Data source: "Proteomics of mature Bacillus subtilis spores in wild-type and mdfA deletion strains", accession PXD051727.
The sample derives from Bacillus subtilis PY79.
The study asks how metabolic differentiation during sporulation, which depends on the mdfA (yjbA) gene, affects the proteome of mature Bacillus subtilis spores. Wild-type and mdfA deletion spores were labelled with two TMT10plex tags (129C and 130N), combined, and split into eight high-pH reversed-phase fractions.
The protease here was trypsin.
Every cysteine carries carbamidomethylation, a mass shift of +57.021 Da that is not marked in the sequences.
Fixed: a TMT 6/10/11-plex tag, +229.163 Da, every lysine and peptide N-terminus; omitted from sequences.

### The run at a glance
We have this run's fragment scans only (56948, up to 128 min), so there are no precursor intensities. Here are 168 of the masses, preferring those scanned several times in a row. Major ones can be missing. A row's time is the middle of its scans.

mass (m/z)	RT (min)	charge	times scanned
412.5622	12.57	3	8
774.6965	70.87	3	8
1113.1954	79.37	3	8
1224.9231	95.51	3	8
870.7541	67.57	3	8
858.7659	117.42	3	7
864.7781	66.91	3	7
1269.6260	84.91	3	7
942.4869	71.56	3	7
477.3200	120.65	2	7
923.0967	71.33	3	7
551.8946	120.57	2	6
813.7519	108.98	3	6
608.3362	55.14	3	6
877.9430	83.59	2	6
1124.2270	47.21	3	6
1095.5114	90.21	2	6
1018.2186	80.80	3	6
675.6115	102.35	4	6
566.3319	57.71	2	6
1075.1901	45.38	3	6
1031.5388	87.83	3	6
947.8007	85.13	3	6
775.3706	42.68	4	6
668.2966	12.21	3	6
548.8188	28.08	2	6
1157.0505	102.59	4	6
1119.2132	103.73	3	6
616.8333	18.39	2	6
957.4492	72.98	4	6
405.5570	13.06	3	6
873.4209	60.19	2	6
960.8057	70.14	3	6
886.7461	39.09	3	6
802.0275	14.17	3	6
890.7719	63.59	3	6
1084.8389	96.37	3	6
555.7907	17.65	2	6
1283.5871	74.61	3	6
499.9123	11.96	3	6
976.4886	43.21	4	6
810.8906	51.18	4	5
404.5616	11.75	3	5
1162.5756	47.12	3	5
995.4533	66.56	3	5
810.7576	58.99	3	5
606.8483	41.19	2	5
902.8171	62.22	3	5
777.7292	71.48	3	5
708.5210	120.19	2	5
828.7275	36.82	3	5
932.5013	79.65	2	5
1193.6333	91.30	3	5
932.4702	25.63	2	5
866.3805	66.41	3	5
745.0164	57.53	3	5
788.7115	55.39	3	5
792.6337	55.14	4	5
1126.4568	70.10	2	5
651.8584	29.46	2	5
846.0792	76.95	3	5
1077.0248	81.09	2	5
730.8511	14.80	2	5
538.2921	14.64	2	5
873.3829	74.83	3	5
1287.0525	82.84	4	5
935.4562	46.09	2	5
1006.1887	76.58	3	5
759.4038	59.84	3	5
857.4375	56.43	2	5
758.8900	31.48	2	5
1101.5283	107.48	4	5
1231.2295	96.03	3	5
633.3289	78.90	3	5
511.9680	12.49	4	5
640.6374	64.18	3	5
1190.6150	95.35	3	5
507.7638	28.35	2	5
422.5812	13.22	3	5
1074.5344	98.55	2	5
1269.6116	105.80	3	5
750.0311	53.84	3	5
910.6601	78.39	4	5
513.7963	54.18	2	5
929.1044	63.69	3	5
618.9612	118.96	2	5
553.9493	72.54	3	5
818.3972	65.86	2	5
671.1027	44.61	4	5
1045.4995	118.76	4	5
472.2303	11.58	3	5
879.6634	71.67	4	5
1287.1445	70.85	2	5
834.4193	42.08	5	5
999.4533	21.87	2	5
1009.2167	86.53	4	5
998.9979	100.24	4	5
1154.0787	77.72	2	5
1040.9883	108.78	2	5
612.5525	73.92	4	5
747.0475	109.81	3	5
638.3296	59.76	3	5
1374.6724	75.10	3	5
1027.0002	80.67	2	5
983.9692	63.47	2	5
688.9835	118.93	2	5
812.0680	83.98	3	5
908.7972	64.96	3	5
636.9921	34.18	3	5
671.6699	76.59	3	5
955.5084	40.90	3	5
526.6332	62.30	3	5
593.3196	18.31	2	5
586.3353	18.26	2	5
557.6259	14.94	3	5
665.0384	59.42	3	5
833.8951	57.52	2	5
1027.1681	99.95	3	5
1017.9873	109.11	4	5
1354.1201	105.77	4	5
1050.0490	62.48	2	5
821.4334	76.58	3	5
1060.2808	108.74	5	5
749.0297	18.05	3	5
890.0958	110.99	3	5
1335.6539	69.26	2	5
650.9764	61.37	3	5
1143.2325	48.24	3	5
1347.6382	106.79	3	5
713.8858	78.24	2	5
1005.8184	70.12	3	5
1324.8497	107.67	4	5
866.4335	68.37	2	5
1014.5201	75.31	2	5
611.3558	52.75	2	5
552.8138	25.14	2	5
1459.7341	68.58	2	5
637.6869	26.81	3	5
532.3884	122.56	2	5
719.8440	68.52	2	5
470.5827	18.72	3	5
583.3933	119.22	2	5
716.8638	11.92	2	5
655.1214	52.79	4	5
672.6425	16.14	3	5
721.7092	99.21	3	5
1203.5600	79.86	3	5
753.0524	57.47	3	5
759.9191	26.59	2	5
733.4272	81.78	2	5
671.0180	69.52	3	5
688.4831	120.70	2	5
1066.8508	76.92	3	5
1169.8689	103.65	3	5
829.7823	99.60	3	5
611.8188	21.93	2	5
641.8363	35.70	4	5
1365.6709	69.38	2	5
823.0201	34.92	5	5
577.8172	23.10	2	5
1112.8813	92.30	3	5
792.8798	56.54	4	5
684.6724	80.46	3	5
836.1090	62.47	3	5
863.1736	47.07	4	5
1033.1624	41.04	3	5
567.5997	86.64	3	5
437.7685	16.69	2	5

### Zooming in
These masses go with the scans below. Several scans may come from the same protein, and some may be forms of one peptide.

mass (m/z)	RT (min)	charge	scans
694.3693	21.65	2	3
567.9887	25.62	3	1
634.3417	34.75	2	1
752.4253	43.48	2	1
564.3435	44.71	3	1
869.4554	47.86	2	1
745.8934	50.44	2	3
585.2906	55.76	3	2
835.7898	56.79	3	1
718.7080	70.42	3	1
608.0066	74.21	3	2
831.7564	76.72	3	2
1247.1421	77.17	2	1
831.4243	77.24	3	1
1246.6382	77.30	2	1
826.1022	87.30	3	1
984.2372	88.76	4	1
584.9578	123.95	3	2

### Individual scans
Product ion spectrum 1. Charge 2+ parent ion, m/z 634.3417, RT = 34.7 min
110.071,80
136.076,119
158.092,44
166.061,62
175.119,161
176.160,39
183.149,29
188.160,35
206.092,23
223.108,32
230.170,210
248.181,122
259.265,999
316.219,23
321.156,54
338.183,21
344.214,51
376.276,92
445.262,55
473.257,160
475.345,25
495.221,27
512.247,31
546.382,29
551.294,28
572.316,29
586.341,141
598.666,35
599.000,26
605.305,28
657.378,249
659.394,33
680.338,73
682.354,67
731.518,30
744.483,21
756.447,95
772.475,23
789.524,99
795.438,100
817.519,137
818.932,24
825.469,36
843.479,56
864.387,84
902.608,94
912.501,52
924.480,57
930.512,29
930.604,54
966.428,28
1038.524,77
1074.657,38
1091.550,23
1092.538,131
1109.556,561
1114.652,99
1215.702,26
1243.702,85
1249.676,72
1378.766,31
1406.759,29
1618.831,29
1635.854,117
Proposed peptides:
- NEIAVSSYR [90%]
From: Transcriptional regulatory protein CssR (cssR, O32192)
Peak assignments: b4 (657.378); whole tag (230.170); y1 (175.119); b2 (473.257); b3 (586.341); immonium Y (136.076); y7 (795.438); b5 (756.447); y6 (682.354); y8 (924.480); b6 (843.479); a2 (445.262); y2-NH3 (321.156); b7-H2O (912.501); b1 (344.214); y1-NH3 (158.092); b6-H2O (825.469); y4 (512.247); b7 (930.512); y4-NH3 (495.221); a1 (316.219); y2 (338.183)

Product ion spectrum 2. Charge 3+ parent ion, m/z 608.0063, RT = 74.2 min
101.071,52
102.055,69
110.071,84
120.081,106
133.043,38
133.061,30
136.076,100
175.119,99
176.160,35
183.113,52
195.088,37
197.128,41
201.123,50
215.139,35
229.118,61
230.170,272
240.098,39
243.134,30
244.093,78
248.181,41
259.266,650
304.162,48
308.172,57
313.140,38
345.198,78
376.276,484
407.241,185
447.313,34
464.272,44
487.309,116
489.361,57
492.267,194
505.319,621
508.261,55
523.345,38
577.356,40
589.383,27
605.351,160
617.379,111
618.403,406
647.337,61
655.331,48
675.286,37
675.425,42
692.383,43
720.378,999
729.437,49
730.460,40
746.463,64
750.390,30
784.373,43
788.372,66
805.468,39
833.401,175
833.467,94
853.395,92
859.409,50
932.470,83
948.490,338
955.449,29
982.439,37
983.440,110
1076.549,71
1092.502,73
Proposed peptides:
- DFIDIDQQIEK [99%]
From: Shikimate kinase (aroK, P37944)
Peak assignments: b4 (720.378); y2 (505.319); y1 (376.276); y3 (618.403); b6 (948.490); whole tag (230.170); b2 (492.267); b3 (605.351); y2-H2O (487.309); immonium F (120.081); b5 (833.467); DQ internal (244.093); b1 (345.198); b7 (1076.549); immonium E (102.055); y4 (746.463); ID internal (229.118); immonium Q (101.071); ID-CO internal (201.123); y4-NH3 (729.437); a2 (464.272); a4 (692.383); a3 (577.356); a5 (805.468); IE-CO internal (215.139); IE internal (243.134)

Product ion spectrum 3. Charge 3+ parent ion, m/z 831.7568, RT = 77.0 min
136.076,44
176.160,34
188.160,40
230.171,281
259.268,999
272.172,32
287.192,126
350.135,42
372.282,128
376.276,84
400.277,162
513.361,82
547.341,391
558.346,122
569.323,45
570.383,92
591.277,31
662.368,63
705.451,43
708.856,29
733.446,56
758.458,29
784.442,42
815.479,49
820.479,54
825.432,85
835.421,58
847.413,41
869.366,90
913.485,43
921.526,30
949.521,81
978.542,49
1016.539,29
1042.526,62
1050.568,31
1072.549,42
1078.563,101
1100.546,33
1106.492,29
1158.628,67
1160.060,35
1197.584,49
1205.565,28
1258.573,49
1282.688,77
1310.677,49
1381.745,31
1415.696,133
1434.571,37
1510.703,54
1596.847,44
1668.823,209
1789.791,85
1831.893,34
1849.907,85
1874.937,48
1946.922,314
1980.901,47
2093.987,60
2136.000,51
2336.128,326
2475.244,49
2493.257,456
Proposed peptides:
- VAGTPEEEVEPM[Oxidation]YGPLYLPR as its M+1 isotope [90%]
From: Sulfite reductase [NADPH] hemoprotein beta-component (cysI, O32213)
Peak assignments: whole tag (230.171); b2 (400.277); a2 (372.282); b4 (558.346); y10-CH4SO (1158.628); b8 (1042.526); y7 (815.479); y8 (978.542); immonium Y (136.076); b7 (913.485); b6 (784.442); y2 (272.172); y6 (758.458)

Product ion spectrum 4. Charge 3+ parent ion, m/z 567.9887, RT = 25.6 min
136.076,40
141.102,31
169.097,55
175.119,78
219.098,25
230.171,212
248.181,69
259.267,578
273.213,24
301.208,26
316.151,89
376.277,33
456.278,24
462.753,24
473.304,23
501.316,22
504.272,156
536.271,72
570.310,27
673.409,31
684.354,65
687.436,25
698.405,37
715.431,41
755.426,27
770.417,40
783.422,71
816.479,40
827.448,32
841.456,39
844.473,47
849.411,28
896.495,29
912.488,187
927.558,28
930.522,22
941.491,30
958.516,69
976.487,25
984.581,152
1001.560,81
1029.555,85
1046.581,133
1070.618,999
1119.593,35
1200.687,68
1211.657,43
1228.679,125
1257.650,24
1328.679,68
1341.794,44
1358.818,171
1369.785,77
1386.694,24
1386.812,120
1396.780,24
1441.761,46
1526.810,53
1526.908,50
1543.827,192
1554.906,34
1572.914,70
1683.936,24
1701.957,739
Proposed peptides:
- SRLEENAKPAE [90%]
From: Putative transport protein YueF (yueF, O32095)
Peak assignments: prec (1701.957); whole tag (230.171); a8 (1358.818); b8 (1386.812); y3 (316.151); b7 (1029.555); a7 (1001.560); b8-NH3 (1369.785); b6 (958.516); a10 (1526.908); b5 (844.473); y9-H2O (1211.657); b4 (715.431); a5 (816.479); y6-NH3 (841.456); b4-NH3 (698.405); b10 (1554.906); b5-NH3 (827.448); y4 (673.409); b6-NH3 (941.491); a4 (687.436); y2 (219.098); b2-NH3 (456.278); b2 (473.304); a6 (930.522)

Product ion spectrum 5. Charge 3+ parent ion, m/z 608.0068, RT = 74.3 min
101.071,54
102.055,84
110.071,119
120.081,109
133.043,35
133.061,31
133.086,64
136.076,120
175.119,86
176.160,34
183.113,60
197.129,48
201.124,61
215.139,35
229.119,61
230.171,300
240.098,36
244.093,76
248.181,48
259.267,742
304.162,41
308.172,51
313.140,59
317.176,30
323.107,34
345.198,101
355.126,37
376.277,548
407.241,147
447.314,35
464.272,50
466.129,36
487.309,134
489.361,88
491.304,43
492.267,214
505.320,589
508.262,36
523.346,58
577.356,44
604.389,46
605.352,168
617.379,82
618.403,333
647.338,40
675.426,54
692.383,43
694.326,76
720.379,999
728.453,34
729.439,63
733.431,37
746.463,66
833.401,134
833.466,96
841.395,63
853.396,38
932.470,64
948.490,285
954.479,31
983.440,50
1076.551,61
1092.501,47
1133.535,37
The same precursor as scan 2 and at about the same time. Shared peaks include that scan's b4, b5, b6, b7, y1, y2, y3 and y4.
Proposed peptides:
- DFIDIDQQIEK [99%]
From: Shikimate kinase (aroK, P37944)
Peak assignments: b4 (720.379); y2 (505.320); y1 (376.277); y3 (618.403); whole tag (230.171); b6 (948.490); b2 (492.267); b3 (605.352); y2-H2O (487.309); immonium F (120.081); b1 (345.198); b5 (833.466); immonium E (102.055); DQ internal (244.093); y4 (746.463); y4-NH3 (729.439); ID-CO internal (201.124); b7 (1076.551); ID internal (229.119); immonium Q (101.071); a2 (464.272); a3 (577.356); a4 (692.383); y4-H2O (728.453)

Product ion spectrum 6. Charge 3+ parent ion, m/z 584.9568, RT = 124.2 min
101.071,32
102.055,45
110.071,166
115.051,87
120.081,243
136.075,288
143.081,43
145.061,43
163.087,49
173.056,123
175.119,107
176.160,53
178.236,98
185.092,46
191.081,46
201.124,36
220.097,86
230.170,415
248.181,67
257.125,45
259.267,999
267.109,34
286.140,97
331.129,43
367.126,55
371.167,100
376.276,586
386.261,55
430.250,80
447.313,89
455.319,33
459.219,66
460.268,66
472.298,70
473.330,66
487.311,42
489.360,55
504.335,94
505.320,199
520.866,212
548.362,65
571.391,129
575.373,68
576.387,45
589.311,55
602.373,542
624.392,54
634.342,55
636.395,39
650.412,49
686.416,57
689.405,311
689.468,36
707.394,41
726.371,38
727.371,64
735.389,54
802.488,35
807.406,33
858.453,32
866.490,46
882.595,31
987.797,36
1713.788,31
Proposed peptides:
- AEFGTYEHEWVR [80%]
From: Uncharacterized protein YtxK (ytxK, P37876), if the peptide is right
Peak assignments: whole tag (230.170); immonium Y (136.075); immonium F (120.081); immonium H (110.071); y1 (175.119); b2 (430.250); y3 (460.268); y4 (589.311); b4 (634.342); b5 (735.389); immonium E (102.055); a5 (707.394); y5 (726.371)

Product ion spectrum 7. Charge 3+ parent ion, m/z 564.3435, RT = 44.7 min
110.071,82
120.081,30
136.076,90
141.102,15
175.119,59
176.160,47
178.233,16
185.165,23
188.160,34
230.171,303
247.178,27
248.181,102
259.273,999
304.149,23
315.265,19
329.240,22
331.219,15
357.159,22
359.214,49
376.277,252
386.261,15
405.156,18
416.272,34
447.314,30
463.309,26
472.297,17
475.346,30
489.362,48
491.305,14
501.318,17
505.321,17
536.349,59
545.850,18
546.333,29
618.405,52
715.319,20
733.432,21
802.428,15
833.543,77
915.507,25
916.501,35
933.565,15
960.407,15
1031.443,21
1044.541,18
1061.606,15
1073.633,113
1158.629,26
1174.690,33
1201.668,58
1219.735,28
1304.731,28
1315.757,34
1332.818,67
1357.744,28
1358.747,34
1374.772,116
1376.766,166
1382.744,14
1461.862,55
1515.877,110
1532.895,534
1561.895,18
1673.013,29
Proposed peptides:
- ELEKDELK [99%]
From: Lon protease 2 (lon2, P42425)
Peak assignments: whole tag (230.171); y1 (376.277); b5 (1073.633); y7 (1332.818); y3 (618.405); b1 (359.214); y2 (489.362); b7 (1315.757); y6 (1219.735); y4 (733.432); y5++ (545.850); b2 (472.297); a1 (331.219)

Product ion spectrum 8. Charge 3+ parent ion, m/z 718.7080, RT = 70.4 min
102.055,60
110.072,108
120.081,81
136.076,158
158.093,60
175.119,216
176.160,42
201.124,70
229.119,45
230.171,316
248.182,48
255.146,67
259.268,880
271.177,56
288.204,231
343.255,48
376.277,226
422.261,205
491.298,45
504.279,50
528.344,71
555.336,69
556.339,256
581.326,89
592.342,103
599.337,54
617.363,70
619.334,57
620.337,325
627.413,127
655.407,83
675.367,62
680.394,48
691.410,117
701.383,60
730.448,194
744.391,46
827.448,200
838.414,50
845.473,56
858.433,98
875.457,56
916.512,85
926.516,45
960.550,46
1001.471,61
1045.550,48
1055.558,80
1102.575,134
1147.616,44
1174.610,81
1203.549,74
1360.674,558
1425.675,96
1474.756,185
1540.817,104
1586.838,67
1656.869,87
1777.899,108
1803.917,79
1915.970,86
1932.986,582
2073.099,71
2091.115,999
Proposed peptides:
- M[Oxidation]YRENIGEADILSELR [99%]
From: Sulfite reductase [NADPH] hemoprotein beta-component (cysI, O32213)
Peak assignments: b10-CH4SO (1360.674); whole tag (230.171); y2 (288.204); y1 (175.119); y6 (730.448); immonium Y (136.076); y10 (1102.575); y15 (1777.899); y8 (916.512); b8-CH4SO (1174.610); y5 (617.363); b12-CH4SO (1586.838); y1-NH3 (158.093); immonium E (102.055); b5-CH4SO (875.457); y2-NH3 (271.177); y7 (845.473); y4 (504.279); y9 (1045.550)
Probable co-eluting peptide: GNPTVEVEVYTETGAFGR/3 at m/z 719.03, with b4 (599.337); b6 (827.448); b7 (926.516); y9 (1001.471); b8 (1055.558)

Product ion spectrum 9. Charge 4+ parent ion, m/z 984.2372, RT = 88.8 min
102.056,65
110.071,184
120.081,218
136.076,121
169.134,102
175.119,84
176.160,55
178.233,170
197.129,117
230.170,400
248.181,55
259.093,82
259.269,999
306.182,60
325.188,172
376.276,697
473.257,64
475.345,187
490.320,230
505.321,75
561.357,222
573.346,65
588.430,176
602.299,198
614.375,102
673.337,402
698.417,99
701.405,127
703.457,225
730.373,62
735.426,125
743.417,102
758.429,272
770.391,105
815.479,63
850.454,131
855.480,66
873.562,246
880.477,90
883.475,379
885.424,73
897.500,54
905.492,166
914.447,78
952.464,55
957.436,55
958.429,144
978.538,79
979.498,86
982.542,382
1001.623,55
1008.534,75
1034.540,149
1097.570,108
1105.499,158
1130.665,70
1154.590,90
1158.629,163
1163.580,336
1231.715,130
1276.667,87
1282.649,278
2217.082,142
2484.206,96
Proposed peptides:
- AYHEIWLDEERVAGTPEEEVEPM[Oxidation]YGPLYLPR [60%]
From: Sulfite reductase [NADPH] hemoprotein beta-component (cysI, O32213), if the peptide is right
Peak assignments: whole tag (230.170); immonium H (110.071); y10-CH4SO (1158.629); immonium Y (136.076); b19 (2484.206); y1 (175.119); y8 (978.538); immonium E (102.056); y7 (815.479); b4 (730.373)

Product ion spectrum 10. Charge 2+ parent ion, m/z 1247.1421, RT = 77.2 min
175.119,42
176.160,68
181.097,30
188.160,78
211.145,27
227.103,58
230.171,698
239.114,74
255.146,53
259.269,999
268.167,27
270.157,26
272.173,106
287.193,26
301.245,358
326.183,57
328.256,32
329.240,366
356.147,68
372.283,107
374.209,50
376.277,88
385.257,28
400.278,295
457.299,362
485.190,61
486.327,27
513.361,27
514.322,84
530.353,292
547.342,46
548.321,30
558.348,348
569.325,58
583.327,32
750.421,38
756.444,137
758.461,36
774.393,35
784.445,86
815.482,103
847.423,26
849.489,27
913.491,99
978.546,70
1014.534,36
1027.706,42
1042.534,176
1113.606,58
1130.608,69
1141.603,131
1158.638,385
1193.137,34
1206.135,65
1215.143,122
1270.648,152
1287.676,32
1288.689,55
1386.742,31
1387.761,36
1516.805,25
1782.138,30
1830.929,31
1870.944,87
Proposed peptides:
- VAGTPEEEVEPM[Oxidation]YGPLYLPR as its M+1 isotope [98%]
From: Sulfite reductase [NADPH] hemoprotein beta-component (cysI, O32213)
Peak assignments: whole tag (230.171); y10-CH4SO (1158.638); b1 (329.240); b3 (457.299); a1 (301.245); b4 (558.348); b2 (400.278); a4 (530.353); b8 (1042.534); b10 (1270.648); b9 (1141.603); a2 (372.283); y2 (272.173); y7 (815.482); b7 (913.491); y16-CH4SO (1870.944); b6 (784.445); y8 (978.546); PEE internal (356.147); PEEE internal (485.190); a9 (1113.606); y11-CH4SO iso1 (1288.689); y2-NH3 (255.146); PLY internal (374.209); y1 (175.119); y6 (758.461); a8 (1014.534); y11-CH4SO (1287.676); y12-CH4SO (1386.742); y4 (548.321); y3 (385.257); GPL internal (268.167)

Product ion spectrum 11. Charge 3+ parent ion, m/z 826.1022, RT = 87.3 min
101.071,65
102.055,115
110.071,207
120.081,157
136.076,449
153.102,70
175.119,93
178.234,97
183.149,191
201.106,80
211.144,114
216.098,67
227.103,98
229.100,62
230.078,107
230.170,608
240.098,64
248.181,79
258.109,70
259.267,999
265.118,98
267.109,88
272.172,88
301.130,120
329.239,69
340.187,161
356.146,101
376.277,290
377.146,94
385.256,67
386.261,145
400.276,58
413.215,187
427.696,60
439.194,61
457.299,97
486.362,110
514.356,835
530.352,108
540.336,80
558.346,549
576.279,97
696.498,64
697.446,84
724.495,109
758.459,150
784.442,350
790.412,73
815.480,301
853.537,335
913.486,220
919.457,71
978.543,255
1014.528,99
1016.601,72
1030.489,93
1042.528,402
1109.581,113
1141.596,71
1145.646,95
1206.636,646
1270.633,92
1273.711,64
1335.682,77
Proposed peptides:
- VAGTPEEEVEPMYGPLYLPR [90%]
From: Sulfite reductase [NADPH] hemoprotein beta-component (cysI, O32213)
Peak assignments: y10 (1206.636); whole tag (230.170); b4 (558.346); immonium Y (136.076); b8 (1042.528); b6 (784.442); y7 (815.480); y8 (978.543); b7 (913.486); y6 (758.459); immonium E (102.055); y9 (1109.581); a4 (530.352); PEE internal (356.146); a8 (1014.528); b3 (457.299); y1 (175.119); y18-NH3++ (1030.489); b10 (1270.633); y2 (272.172); b4-H2O (540.336); y11 (1335.682); b9 (1141.596); b1 (329.239); y3 (385.256); b2 (400.276)

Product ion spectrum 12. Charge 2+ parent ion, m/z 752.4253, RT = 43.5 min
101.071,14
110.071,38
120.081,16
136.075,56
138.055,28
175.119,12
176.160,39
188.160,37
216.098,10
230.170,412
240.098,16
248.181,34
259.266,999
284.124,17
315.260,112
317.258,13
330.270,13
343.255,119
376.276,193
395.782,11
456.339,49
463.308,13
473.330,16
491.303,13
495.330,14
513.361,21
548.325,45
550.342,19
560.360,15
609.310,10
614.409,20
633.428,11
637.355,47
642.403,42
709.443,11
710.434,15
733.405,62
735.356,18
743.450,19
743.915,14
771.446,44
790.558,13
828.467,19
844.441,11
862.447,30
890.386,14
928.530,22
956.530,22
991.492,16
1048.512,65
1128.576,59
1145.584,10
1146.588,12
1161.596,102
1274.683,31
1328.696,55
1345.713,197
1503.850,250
Proposed peptides:
- ILGEEGQGDK [99%]
From: Inositol-1-monophosphatase (suhB, Q45499)
Peak assignments: whole tag (230.170); prec (1503.850); y1 (376.276); b1 (343.255); a1 (315.260); y9 (1161.596); y8 (1048.512); y5 (733.405); b9 (1128.576); b2 (456.339); y3 (548.325); b5 (771.446); b4 (642.403); y6 (862.447); b7 (956.530); a7 (928.530); b3 (513.361); a4 (614.409); a5 (743.450); b6 (828.467); y7 (991.492); immonium Q (101.071); prec-NH3++ (743.915); y2 (491.303); y6-H2O (844.441)

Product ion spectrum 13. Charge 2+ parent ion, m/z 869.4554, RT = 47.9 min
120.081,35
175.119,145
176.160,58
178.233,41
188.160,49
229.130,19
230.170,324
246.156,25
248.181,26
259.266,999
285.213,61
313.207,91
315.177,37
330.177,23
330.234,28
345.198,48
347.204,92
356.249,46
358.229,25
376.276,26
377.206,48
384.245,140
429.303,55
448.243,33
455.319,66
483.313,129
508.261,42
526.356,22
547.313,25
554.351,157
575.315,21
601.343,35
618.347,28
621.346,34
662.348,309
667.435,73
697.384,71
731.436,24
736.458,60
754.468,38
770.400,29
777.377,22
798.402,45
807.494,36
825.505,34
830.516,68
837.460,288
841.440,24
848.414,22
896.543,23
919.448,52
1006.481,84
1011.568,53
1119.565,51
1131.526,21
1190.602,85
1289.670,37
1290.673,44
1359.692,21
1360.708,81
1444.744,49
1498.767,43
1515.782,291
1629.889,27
Proposed peptides:
- M[Oxidation]AVALSAADSVETAR as its M+1 isotope [99%]
From: Formate-dependent phosphoribosylglycinamide formyltransferase (purT, P39771)
Peak assignments: whole tag (230.170); y6 (662.348); b4-CH4SO (554.351); y1 (175.119); b2-CH4SO (384.245); b3-CH4SO (483.313); y3 (347.204); y12 (1190.602); y10 (1006.481); y14 (1360.708); b5-CH4SO (667.435); b9-CH4SO (1011.568); y9 (919.448); y11 (1119.565); b1 (377.206); y13 iso1 (1290.673); b6-CH4SO (754.468); y13 (1289.670); b7-CH4SO (825.505); b2 (448.243); b4 (618.347); y2 (246.156); b3 (547.313); b5 (731.436); b8-CH4SO (896.543); y3-NH3 (330.177); y7 (777.377); y8 (848.414); y5 (575.315); y2-NH3 (229.130)

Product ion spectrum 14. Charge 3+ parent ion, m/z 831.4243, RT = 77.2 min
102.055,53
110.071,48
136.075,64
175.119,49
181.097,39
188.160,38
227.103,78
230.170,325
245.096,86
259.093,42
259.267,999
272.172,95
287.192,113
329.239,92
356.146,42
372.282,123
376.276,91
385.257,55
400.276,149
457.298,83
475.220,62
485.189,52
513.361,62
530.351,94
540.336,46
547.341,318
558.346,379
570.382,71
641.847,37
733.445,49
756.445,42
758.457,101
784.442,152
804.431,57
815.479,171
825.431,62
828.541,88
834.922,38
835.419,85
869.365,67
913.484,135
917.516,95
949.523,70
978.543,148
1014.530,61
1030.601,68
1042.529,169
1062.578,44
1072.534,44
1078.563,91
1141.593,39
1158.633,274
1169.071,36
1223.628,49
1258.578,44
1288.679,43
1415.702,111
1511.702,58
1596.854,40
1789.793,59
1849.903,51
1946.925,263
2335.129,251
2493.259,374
Relative to scan 11, this peptide measures about 15.97 Da heavier. Recurring here: scan 11's b8, b9, y1, y2, y3, y6, y7 and y8.
Proposed peptides:
- VAGTPEEEVEPM[Oxidation]YGPLYLPR [99%]
From: Sulfite reductase [NADPH] hemoprotein beta-component (cysI, O32213)
Peak assignments: b4 (558.346); whole tag (230.170); y10-CH4SO (1158.633); y7 (815.479); b8 (1042.529); b6 (784.442); b2 (400.276); y8 (978.543); b7 (913.484); a2 (372.282); y6 (758.457); y2 (272.172); a4 (530.351); b1 (329.239); b3 (457.298); immonium Y (136.075); a8 (1014.530); y3 (385.257); immonium E (102.055); PEEE internal (485.189); y1 (175.119); b4-H2O (540.336); PEE internal (356.146); a6 (756.445); b9 (1141.593)

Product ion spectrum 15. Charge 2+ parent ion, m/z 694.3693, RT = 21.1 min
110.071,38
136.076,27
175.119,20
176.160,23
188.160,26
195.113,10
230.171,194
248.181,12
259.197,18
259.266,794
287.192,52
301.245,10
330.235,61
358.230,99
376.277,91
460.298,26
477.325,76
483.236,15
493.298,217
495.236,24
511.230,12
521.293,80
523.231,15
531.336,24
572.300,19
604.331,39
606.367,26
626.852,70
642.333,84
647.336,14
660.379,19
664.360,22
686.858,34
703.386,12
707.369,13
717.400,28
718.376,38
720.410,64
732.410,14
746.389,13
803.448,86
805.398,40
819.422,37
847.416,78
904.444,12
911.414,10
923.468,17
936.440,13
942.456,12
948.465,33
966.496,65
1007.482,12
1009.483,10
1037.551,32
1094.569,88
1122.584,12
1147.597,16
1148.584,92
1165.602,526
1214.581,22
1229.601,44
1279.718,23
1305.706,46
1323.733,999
Proposed peptides:
- GAYM[Oxidation]NETK [99%]
From: Inositol-1-monophosphatase (suhB, Q45499)
Peak assignments: a3 (493.298); whole tag (230.171); b2 (358.230); y1 (376.277); y5-CH4SO (803.448); b3 (521.293); b6-CH4SO (847.416); y2 (477.325); y4 (720.410); a2 (330.235); b1 (287.192); b4-CH4SO (604.331); b5-CH4SO (718.376); b7-CH4SO (948.465); y7-CH4SO (1037.551); immonium Y (136.076); y3 (606.367); y2-NH3 (460.298); a1 (259.197); y4-NH3 (703.386); b6 (911.414)

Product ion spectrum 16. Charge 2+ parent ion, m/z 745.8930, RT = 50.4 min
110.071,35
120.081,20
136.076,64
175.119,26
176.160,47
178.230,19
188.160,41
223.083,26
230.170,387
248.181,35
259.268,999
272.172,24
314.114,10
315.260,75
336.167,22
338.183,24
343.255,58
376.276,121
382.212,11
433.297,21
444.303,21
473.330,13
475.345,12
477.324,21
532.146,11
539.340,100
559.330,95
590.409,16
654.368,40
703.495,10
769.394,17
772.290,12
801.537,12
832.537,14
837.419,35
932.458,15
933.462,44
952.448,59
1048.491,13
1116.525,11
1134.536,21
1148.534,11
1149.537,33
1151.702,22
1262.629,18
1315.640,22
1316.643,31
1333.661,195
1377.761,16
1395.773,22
Proposed peptides:
- ITDYDDYK [99%]
From: Sulfite reductase [NADPH] hemoprotein beta-component (cysI, O32213)
Peak assignments: whole tag (230.170); y1 (376.276); y2 (539.340); b3 (559.330); a1 (315.260); immonium Y (136.076); b6 (952.448); b1 (343.255); y3 (654.368); b5 (837.419); b2 (444.303); y4 (769.394); y5 (932.458); y7 (1148.534)

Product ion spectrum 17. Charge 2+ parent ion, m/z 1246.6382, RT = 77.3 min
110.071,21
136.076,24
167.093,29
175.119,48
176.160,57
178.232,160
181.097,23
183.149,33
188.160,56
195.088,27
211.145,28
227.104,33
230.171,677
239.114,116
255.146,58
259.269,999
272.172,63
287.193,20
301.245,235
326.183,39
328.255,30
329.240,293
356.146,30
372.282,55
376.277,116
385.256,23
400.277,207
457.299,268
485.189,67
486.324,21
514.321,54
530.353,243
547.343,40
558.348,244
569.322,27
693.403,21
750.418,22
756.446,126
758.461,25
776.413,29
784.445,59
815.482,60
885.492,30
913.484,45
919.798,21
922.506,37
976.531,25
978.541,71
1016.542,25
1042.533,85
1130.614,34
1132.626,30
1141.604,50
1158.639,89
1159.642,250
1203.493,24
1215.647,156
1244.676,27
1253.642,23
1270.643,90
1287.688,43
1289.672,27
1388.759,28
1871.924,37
Same neutral mass as scan 14, at another charge and at about the same time. Recurring here: scan 14's b8, b9, y1, y2, y3, y6, y7 and y8.
Proposed peptides:
- VAGTPEEEVEPM[Oxidation]YGPLYLPR [99%]
From: Sulfite reductase [NADPH] hemoprotein beta-component (cysI, O32213)
Peak assignments: whole tag (230.171); b1 (329.240); b3 (457.299); b4 (558.348); a4 (530.353); a1 (301.245); b2 (400.277); a6 (756.446); b10 (1270.643); y10-CH4SO (1158.639); b8 (1042.533); y8 (978.541); PEEE internal (485.189); y2 (272.172); y7 (815.482); b6 (784.445); y2-NH3 (255.146); a2 (372.282); b9 (1141.604); y1 (175.119); b7 (913.484); PEE internal (356.146); a7 (885.492); y6 (758.461); immonium Y (136.076); y3 (385.256)

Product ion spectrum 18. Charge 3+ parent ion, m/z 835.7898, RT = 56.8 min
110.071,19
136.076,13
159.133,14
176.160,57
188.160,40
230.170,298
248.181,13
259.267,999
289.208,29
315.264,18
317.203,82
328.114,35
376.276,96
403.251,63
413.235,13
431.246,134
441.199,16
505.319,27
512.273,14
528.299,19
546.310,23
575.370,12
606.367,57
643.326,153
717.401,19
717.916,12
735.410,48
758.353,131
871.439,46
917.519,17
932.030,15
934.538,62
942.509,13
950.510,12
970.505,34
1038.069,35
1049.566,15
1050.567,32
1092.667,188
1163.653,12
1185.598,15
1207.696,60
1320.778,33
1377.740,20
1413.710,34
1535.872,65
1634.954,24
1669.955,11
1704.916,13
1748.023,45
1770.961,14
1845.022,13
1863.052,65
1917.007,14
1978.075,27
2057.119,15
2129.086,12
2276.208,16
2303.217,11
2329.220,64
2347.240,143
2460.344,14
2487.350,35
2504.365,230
Proposed peptides:
- SNPN[Deamidated]DLVTNIDKETEK [99%]
From: Inositol-1-monophosphatase (suhB, Q45499)
Peak assignments: whole tag (230.170); y5 (1092.667); b4 (643.326); b2 (431.246); b5 (758.353); y1 (376.276); b1 (317.203); y9 (1535.872); y12 (1863.052); a2 (403.251); y6 (1207.696); y3 (606.367); y4 (735.410); b6 (871.439); y11 (1748.023); PN[Deamidated]D internal (328.114); y14++ (1038.069); b7 (970.505); b11 (1413.710); y7 (1320.778); a1 (289.208); y13 (1978.075); y2 (505.319); y10 (1634.954); b3 (528.299); y4-H2O (717.401); PN[Deamidated]DL internal (441.199); y14-H2O (2057.119); b9 (1185.598); y12++ (932.030); b12 (1770.961); a7 (942.509); b2-H2O (413.235); y8++ (717.916); b13++ (950.510)

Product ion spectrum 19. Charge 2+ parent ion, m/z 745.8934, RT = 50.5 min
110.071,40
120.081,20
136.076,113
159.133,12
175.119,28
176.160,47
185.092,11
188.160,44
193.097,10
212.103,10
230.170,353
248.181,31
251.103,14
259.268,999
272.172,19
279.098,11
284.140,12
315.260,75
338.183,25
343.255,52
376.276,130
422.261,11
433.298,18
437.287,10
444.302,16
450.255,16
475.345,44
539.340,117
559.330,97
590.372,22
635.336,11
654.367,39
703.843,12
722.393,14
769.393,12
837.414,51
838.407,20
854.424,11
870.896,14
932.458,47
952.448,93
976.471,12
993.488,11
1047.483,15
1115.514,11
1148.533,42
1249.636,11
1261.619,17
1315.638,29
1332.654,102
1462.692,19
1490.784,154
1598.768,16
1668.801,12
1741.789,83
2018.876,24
Same precursor as scan 16 and at about the same time. The peaks in common include scan 16's b5, b6, y1, y2, y3, y4, y5 and y7.
Proposed peptides:
- ITDYDDYK [99%]
From: Sulfite reductase [NADPH] hemoprotein beta-component (cysI, O32213)
Peak assignments: whole tag (230.170); prec (1490.784); y1 (376.276); y2 (539.340); immonium Y (136.076); b3 (559.330); b6 (952.448); a1 (315.260); b1 (343.255); b5 (837.414); y5 (932.458); y7 (1148.533); y3 (654.367); b2 (444.302); y6 (1047.483); b4 (722.393); y4 (769.393); b7 (1115.514)

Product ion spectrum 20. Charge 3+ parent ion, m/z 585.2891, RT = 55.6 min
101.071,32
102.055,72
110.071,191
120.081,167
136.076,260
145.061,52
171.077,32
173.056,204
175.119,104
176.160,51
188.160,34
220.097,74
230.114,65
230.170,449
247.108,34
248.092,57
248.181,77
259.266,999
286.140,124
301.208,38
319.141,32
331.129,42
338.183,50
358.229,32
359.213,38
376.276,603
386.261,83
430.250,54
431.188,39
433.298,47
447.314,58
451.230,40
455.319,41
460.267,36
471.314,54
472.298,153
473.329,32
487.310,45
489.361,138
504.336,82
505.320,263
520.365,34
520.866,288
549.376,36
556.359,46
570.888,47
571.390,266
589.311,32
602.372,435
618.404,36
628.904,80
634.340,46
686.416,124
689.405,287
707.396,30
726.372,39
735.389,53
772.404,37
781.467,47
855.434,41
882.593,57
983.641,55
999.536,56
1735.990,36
Proposed peptides:
- AEFGTYEHEWVR as its M+1 isotope [85%]
From: Uncharacterized protein YtxK (ytxK, P37876)
Peak assignments: whole tag (230.170); immonium Y (136.076); immonium H (110.071); immonium F (120.081); y1 (175.119); immonium E (102.055); b2 (430.250); b5 (735.389); b4 (634.340); y5 (726.372); b1 (301.208); y3 (460.267); y4 (589.311); a5 (707.396)

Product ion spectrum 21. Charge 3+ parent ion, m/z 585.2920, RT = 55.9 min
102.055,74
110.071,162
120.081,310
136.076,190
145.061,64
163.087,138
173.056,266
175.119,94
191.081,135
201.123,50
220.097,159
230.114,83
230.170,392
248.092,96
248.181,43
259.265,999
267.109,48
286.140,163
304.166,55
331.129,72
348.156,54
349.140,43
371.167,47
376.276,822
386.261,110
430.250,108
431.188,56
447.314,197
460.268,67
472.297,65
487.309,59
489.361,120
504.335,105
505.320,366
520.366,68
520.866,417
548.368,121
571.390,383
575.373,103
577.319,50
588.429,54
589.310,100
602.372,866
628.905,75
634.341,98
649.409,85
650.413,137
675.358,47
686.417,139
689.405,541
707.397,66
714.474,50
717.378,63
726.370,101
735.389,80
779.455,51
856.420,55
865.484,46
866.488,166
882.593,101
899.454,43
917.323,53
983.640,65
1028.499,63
Proposed peptides:
- AEFGTYEHEWVR as its M+1 isotope [90%]
From: Uncharacterized protein YtxK (ytxK, P37876)
Peak assignments: whole tag (230.170); immonium F (120.081); immonium Y (136.076); immonium H (110.071); b2 (430.250); y5 (726.370); y4 (589.310); b4 (634.341); y1 (175.119); b5 (735.389); immonium E (102.055); y3 (460.268); a5 (707.397); b5-H2O (717.378); b3 (577.319)

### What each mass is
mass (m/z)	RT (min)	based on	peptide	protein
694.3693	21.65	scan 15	GAYM[Oxidation]NETK	suhB
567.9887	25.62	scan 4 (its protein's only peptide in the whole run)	SRLEENAKPAE	yueF (rests on one peptide)
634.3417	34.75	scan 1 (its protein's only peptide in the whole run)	NEIAVSSYR	cssR (rests on one peptide)
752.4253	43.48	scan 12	ILGEEGQGDK	suhB
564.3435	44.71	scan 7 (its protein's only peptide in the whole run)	ELEKDELK	lon2 (rests on one peptide)
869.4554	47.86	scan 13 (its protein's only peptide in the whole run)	M[Oxidation]AVALSAADSVETAR as its M+1 isotope	purT (rests on one peptide)
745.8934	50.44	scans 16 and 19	ITDYDDYK	cysI
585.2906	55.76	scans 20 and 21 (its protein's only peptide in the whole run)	AEFGTYEHEWVR as its M+1 isotope	ytxK (rests on one peptide)
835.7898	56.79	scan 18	SNPN[Deamidated]DLVTNIDKETEK	suhB
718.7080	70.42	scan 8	M[Oxidation]YRENIGEADILSELR	cysI
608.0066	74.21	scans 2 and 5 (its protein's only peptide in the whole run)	DFIDIDQQIEK	aroK (rests on one peptide)
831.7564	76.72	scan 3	VAGTPEEEVEPM[Oxidation]YGPLYLPR as its M+1 isotope	cysI
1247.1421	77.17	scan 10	VAGTPEEEVEPM[Oxidation]YGPLYLPR as its M+1 isotope	cysI
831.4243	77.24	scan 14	VAGTPEEEVEPM[Oxidation]YGPLYLPR	cysI
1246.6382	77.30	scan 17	VAGTPEEEVEPM[Oxidation]YGPLYLPR	cysI
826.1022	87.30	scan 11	VAGTPEEEVEPMYGPLYLPR	cysI
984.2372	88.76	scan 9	AYHEIWLDEERVAGTPEEEVEPM[Oxidation]YGPLYLPR (uncertain)	cysI, if the peptide is right
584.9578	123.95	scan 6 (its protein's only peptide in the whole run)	AEFGTYEHEWVR (uncertain)	ytxK, if the peptide is right (rests on one peptide)

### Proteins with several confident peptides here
- Scans 3, 8, 10, 11, 14, 16, 17 and 19: 3 peptides of Sulfite reductase [NADPH] hemoprotein beta-component (cysI, O32213). These scans cover residues 195-214, 367-374 and 519-534 of its 571 residues. Scan 9 may belong here too.
- Scans 12, 15 and 18: 3 peptides of Inositol-1-monophosphatase (suhB, Q45499). These scans cover residues 36-51, 66-75 and 135-142 of its 265 residues.